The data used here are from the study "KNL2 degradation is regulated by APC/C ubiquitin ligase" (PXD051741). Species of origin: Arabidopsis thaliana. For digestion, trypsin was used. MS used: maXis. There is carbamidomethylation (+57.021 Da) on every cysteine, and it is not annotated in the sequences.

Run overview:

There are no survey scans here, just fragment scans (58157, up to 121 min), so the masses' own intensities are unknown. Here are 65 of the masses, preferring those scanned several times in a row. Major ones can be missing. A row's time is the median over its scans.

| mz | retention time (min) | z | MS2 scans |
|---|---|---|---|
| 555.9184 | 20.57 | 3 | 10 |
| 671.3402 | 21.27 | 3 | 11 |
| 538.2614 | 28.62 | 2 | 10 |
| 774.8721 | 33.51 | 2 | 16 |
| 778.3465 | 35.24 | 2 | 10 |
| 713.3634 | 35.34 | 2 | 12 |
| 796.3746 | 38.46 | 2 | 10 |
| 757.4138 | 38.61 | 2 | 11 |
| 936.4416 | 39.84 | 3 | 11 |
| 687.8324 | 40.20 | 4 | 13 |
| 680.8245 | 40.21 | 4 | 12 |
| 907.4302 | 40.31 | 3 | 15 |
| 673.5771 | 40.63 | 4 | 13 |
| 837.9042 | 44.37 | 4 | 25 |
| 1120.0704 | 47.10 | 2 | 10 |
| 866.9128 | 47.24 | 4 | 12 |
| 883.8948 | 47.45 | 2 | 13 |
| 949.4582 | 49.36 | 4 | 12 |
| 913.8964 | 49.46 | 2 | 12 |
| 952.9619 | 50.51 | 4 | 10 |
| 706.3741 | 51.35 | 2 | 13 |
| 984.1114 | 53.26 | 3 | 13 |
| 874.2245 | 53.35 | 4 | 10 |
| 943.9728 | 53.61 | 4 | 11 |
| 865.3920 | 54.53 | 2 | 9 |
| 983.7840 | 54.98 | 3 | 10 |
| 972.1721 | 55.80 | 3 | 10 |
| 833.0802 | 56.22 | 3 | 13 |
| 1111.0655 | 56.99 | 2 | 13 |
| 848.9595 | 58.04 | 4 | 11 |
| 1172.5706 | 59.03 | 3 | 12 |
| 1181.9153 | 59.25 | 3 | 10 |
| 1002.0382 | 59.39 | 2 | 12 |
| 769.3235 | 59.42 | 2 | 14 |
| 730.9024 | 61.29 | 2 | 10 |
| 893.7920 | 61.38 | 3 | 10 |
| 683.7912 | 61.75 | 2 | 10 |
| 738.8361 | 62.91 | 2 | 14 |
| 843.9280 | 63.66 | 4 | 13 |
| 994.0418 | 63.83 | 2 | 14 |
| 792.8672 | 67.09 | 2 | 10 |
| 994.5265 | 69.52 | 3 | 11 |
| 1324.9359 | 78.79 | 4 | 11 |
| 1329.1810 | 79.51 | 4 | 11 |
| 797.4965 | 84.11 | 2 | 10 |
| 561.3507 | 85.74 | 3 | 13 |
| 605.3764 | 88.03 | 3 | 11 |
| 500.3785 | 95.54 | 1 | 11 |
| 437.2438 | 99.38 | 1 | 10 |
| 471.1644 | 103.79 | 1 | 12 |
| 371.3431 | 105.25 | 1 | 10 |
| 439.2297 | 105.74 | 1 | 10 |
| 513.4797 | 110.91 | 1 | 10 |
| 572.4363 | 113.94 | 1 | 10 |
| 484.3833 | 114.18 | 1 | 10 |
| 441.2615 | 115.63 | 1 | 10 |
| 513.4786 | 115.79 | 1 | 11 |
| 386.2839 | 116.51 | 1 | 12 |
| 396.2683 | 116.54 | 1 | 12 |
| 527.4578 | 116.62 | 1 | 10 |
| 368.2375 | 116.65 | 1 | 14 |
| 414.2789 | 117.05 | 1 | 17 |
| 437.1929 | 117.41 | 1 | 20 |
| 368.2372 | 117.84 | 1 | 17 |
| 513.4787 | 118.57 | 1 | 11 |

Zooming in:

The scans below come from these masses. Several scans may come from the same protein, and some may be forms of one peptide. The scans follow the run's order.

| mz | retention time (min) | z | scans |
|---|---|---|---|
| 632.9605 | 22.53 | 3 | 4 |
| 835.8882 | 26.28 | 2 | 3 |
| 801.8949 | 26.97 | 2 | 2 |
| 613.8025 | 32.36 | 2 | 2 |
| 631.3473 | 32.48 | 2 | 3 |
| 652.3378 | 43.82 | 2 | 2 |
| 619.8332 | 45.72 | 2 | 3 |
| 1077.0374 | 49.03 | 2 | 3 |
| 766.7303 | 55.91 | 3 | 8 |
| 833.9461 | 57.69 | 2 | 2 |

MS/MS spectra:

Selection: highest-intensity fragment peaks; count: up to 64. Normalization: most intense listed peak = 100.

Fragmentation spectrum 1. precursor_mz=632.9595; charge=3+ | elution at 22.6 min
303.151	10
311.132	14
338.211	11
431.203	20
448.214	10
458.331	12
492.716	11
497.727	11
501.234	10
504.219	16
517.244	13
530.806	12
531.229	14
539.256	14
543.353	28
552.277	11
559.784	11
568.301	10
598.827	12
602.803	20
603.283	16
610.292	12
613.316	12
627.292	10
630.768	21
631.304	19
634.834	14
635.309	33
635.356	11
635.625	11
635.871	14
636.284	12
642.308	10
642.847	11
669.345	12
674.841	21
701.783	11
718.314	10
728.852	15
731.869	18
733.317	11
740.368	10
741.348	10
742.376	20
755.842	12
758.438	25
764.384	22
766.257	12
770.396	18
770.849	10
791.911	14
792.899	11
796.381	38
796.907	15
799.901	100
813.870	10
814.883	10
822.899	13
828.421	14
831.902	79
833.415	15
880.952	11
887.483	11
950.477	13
Match: SM(+15.99)AENQNRPPSTM(+15.99)FVR
Estimated probability: 0.90
What each peak is:
| m/z | ion |
|---|---|
| 568.30 | y4 |
| 627.29 | prec-NH3(3+) |
| 642.85 | y11-CH4SO(2+) |
| 669.35 | y5 |
| 674.84 | y11(2+) |
| 731.87 | y12(2+) |
| 764.38 | y13-CH4SO(2+) |
| 796.38 | y13(2+) |
| 799.90 | y14-CH4SO(2+) |
| 822.90 | y14-H2O(2+) |
| 831.90 | y14(2+) |
| 950.48 | y8 |

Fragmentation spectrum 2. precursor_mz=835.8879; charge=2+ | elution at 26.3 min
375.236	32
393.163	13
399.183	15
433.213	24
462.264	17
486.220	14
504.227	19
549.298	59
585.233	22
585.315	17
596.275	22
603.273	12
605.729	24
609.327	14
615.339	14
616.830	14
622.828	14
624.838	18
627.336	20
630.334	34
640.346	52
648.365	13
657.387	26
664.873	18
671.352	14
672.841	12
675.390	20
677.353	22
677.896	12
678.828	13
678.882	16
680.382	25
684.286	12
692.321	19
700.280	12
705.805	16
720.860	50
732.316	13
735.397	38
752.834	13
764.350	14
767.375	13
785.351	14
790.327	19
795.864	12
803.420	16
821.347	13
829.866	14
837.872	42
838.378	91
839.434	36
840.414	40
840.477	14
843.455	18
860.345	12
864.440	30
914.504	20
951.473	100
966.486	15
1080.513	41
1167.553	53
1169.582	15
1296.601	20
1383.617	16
Match: LSSSESESESVSSSIR
Estimated probability: 0.99
What each peak is:
| m/z | ion |
|---|---|
| 375.24 | y3 |
| 462.26 | y4 |
| 486.22 | b5-H2O |
| 504.23 | b5 |
| 549.30 | y5 |
| 648.37 | y6 |
| 692.32 | y13(2+) |
| 735.40 | y7 |
| 864.44 | y8 |
| 951.47 | y9 |
| 1080.51 | y10 |
| 1167.55 | y11 |
| 1296.60 | y12 |
| 1383.62 | y13 |

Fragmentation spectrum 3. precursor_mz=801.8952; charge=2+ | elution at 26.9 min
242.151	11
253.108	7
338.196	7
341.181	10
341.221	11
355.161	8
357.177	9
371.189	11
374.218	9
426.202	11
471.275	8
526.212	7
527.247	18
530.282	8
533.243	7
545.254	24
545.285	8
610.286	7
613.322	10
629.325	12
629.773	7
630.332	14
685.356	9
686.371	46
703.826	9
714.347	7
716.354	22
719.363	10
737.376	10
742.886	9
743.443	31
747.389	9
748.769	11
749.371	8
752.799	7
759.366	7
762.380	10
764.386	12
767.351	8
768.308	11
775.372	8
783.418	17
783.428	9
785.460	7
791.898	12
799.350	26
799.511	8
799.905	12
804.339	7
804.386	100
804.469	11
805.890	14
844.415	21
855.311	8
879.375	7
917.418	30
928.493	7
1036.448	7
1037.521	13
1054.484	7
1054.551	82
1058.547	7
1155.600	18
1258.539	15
Match: DTLQSEKDPEDVVK
Estimated probability: 0.60
What each peak is:
| m/z | ion |
|---|---|
| 527.25 | b5-H2O |
| 545.25 | b5 |
| 629.77 | b11(2+) |
| 686.37 | y6 |
| 917.42 | b8 |
| 1258.54 | b11 |

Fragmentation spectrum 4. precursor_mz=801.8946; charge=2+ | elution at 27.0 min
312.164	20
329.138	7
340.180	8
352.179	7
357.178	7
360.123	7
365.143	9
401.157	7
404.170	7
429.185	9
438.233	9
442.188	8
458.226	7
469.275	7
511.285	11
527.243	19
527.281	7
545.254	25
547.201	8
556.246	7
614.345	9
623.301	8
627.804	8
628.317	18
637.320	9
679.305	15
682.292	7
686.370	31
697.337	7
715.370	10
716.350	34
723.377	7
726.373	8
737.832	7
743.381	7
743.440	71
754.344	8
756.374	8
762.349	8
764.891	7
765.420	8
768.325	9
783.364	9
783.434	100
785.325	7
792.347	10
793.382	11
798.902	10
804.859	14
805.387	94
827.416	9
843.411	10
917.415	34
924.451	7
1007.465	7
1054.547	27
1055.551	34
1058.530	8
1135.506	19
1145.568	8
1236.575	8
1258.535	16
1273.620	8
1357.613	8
Match: DTLQSEKDPEDVVK
Estimated probability: 0.90
What each peak is:
| m/z | ion |
|---|---|
| 458.23 | b4 |
| 527.24 | b5-H2O |
| 545.25 | b5 |
| 628.32 | y11-H2O(2+) |
| 637.32 | y11(2+) |
| 679.31 | b12(2+) |
| 686.37 | y6 |
| 793.38 | prec-NH3(2+) |
| 917.42 | b8 |
| 1058.53 | y9 |
| 1145.57 | y10 |
| 1258.54 | b11 |
| 1273.62 | y11 |
| 1357.61 | b12 |

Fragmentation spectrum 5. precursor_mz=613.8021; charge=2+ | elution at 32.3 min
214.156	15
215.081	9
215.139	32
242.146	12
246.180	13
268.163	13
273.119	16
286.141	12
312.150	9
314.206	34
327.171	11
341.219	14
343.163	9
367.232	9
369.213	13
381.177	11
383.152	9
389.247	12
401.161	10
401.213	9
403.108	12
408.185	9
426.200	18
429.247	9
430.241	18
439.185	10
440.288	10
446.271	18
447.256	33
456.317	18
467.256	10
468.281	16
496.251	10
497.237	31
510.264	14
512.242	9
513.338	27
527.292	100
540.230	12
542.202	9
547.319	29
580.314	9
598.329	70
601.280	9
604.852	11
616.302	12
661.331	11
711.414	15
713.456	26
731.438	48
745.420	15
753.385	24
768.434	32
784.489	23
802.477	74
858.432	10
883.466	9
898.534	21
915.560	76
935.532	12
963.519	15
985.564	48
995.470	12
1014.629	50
Match: LDDDGLAPPGTR
Estimated probability: 0.99
What each peak is:
| m/z | ion |
|---|---|
| 286.14 | internal-DGL |
| 403.11 | internal-DDDG |
| 430.24 | y4 |
| 510.26 | y5-NH3 |
| 527.29 | y5 |
| 580.31 | y6-H2O |
| 598.33 | y6 |
| 711.41 | y7 |
| 768.43 | y8 |
| 883.47 | y9 |

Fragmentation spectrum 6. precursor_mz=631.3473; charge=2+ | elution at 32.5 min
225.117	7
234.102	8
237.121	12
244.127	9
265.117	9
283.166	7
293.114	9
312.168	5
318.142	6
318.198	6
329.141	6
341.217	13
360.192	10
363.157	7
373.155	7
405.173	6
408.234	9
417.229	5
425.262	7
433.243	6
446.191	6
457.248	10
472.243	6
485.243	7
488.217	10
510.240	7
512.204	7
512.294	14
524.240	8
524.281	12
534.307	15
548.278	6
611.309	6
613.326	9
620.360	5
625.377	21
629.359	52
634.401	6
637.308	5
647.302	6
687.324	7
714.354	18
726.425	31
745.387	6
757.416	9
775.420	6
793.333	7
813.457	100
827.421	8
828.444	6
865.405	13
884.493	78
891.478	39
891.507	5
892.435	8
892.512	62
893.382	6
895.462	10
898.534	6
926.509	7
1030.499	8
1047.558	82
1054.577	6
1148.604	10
Match: LTYASTLSHLR
Estimated probability: 0.99
What each peak is:
| m/z | ion |
|---|---|
| 265.12 | internal-TY |
| 360.19 | b3-H2O |
| 408.23 | y3-NH3 |
| 425.26 | y3 |
| 512.29 | y4 |
| 524.28 | y9(2+) |
| 625.38 | y5 |
| 726.43 | y6 |
| 813.46 | y7 |
| 884.49 | y8 |
| 1047.56 | y9 |
| 1148.60 | y10 |

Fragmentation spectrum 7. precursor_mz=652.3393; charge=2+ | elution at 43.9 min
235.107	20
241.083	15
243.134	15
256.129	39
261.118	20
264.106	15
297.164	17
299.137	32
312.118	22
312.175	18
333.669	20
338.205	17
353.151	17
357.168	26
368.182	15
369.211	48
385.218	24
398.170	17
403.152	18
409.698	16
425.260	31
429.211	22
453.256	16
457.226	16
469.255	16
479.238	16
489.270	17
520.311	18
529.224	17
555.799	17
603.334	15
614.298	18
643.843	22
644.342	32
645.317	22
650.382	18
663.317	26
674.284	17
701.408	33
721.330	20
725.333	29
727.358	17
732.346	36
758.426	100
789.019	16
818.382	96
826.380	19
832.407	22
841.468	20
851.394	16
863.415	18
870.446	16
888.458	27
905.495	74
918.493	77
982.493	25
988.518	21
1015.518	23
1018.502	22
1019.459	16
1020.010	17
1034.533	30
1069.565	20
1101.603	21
Match: AYYFGYIIHR selected as M+1
Estimated probability: 0.90
What each peak is:
| m/z | ion |
|---|---|
| 235.11 | b2 |
| 312.18 | y2 |
| 398.17 | b3 |
| 425.26 | y3 |
| 453.26 | y7(2+) |
| 701.41 | y5 |
| 758.43 | y6 |
| 888.46 | y7-NH3 |
| 905.50 | y7 |

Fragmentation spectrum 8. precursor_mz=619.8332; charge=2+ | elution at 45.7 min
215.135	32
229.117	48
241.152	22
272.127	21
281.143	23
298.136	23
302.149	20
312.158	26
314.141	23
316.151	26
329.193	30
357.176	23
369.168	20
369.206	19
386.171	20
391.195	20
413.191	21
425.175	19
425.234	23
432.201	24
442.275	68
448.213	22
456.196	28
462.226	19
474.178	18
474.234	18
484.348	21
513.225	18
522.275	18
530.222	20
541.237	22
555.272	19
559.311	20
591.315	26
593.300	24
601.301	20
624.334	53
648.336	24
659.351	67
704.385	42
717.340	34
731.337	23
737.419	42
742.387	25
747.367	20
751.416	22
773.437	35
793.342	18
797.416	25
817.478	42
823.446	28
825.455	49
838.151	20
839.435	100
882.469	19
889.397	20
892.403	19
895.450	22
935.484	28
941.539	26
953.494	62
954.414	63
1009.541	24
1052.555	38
Match: SVVESIGSFVSK
Estimated probability: 0.90
What each peak is:
| m/z | ion |
|---|---|
| 624.33 | y6 |
| 737.42 | y7 |
| 935.48 | y9-H2O |
| 953.49 | y9 |
| 1052.56 | y10 |

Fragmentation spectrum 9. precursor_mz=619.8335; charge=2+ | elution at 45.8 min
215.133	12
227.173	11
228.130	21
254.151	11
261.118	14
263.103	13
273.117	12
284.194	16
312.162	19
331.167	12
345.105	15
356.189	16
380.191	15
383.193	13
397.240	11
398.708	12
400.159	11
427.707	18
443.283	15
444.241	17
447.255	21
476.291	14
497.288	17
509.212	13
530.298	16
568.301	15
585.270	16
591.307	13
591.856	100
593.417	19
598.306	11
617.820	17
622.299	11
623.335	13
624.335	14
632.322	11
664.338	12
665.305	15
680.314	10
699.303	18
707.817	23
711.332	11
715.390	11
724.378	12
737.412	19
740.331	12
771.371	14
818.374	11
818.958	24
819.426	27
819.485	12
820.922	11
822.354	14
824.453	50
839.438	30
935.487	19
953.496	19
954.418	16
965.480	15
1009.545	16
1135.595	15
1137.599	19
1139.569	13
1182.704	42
Same precursor as scan 8 and at about the same time. Shared peaks include scan 8's y6, y7 and y9.
Match: SVVESIGSFVSK
Estimated probability: 0.90
What each peak is:
| m/z | ion |
|---|---|
| 624.34 | y6 |
| 737.41 | y7 |
| 824.45 | y8 |
| 935.49 | y9-H2O |
| 953.50 | y9 |

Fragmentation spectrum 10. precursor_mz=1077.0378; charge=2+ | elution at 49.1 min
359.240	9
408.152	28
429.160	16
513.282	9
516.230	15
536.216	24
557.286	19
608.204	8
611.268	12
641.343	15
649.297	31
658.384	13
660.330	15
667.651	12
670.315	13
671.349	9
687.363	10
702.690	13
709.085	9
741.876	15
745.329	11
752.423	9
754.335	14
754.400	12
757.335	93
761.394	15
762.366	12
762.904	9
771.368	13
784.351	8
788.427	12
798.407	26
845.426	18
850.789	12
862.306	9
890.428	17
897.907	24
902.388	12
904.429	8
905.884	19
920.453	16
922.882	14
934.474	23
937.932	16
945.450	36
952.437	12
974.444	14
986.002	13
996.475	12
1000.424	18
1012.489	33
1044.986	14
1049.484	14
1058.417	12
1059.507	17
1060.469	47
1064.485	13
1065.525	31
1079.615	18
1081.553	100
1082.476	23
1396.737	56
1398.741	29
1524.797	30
Match: SPEDSIQPPLNSTEEGLAIR
Estimated probability: 0.90
What each peak is:
| m/z | ion |
|---|---|
| 359.24 | y3 |
| 429.16 | b4 |
| 611.27 | b6-H2O |
| 641.34 | y12-H2O(2+) |
| 658.38 | y6 |
| 757.34 | b7 |
| 762.90 | y14(2+) |
| 1396.74 | y13 |
| 1524.80 | y14 |

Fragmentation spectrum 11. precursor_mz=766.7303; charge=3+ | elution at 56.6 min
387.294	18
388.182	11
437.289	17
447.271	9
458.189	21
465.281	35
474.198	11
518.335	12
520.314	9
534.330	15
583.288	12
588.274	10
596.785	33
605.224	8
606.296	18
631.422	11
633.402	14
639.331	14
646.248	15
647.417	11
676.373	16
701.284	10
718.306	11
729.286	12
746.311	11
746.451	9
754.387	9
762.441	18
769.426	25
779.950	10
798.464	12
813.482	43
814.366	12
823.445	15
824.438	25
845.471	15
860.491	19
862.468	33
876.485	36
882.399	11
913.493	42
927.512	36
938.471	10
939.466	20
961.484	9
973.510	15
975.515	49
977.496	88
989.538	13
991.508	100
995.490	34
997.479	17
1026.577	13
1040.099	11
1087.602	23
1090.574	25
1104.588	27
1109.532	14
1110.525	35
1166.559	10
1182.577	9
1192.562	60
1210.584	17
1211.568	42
Match: THLLFVSRAYSELQTEFEK
Estimated probability: 0.90
What each peak is:
| m/z | ion |
|---|---|
| 437.29 | a4 |
| 447.27 | b4-H2O |
| 465.28 | b4 |
| 798.46 | b7 |
| 823.45 | b14(2+) |
| 938.47 | b16(2+) |
| 1090.57 | y18-NH3(2+) |
| 1110.53 | y9 |

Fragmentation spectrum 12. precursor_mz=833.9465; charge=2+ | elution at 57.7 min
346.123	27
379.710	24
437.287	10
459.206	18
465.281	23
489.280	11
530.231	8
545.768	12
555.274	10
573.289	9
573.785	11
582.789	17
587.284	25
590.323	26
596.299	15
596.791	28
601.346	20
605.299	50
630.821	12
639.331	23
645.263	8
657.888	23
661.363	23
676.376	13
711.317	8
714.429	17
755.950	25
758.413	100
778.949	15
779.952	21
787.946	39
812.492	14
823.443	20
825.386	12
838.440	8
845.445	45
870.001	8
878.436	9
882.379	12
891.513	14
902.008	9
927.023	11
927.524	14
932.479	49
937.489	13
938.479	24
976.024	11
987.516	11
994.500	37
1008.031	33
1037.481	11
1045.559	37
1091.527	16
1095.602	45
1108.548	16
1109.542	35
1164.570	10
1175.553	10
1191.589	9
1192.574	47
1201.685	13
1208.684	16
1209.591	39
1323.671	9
Match: SEEIIGFSSSAVSILK
Estimated probability: 0.90
What each peak is:
| m/z | ion |
|---|---|
| 346.12 | b3 |
| 459.21 | b4 |
| 891.51 | y9 |
| 1037.48 | b10 |
| 1095.60 | y11 |
| 1208.68 | y12 |

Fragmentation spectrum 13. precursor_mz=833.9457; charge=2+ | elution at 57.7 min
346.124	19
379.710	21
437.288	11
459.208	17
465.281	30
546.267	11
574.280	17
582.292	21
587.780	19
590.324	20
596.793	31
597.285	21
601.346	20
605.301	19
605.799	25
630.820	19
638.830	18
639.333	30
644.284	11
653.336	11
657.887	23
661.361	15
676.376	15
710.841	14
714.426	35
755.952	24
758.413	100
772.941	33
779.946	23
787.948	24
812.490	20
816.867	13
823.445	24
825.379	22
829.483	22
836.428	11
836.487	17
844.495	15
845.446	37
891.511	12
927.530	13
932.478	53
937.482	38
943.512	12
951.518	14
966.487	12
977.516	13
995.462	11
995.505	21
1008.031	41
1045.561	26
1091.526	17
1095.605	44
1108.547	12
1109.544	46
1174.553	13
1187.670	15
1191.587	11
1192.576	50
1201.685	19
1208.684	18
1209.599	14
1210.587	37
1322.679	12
The same precursor as scan 12 and at about the same time. The peaks in common include scan 12's b3, b4, y9, y11 and y12.
Match: SEEIIGFSSSAVSILK
Estimated probability: 0.90
What each peak is:
| m/z | ion |
|---|---|
| 346.12 | b3 |
| 459.21 | b4 |
| 891.51 | y9 |
| 1095.61 | y11 |
| 1208.68 | y12 |

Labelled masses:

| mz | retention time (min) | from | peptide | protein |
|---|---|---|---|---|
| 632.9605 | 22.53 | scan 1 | SM(+15.99)AENQNRPPSTM(+15.99)FVR | NRPB2 |
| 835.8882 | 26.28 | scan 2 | LSSSESESESVSSSIR | EMB2656 (A0A178U6Q6) |
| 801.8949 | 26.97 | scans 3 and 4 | DTLQSEKDPEDVVK | SWI3D |
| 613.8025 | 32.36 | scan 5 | LDDDGLAPPGTR | NRPB2 |
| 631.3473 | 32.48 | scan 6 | LTYASTLSHLR | NRPB2 |
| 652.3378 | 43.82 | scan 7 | AYYFGYIIHR selected as M+1 | NRPB2 |
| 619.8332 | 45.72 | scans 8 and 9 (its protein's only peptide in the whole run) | SVVESIGSFVSK | hypothetical protein (A0A7G2EJ78) (rests on one peptide) |
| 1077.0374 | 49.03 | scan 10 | SPEDSIQPPLNSTEEGLAIR | EMB2656 (A0A178U6Q6) |
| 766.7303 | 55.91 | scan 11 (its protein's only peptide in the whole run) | THLLFVSRAYSELQTEFEK | ycf2-A (rests on one peptide) |
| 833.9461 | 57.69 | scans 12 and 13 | SEEIIGFSSSAVSILK | MMT1 |

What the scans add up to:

- Scans 1, 5, 6 and 7: 4 peptides of DNA-directed RNA polymerase II subunit 2 (NRPB2, P38420). These scans cover residues 230-245, 367-376, 477-487 and 856-867 of its 1188 residues.
- Scans 2 and 10: 2 peptides of EMB2656 (AXX17_At5g34770, A0A178U6Q6). These scans cover residues 49-64 and 837-856 of its 1054 residues.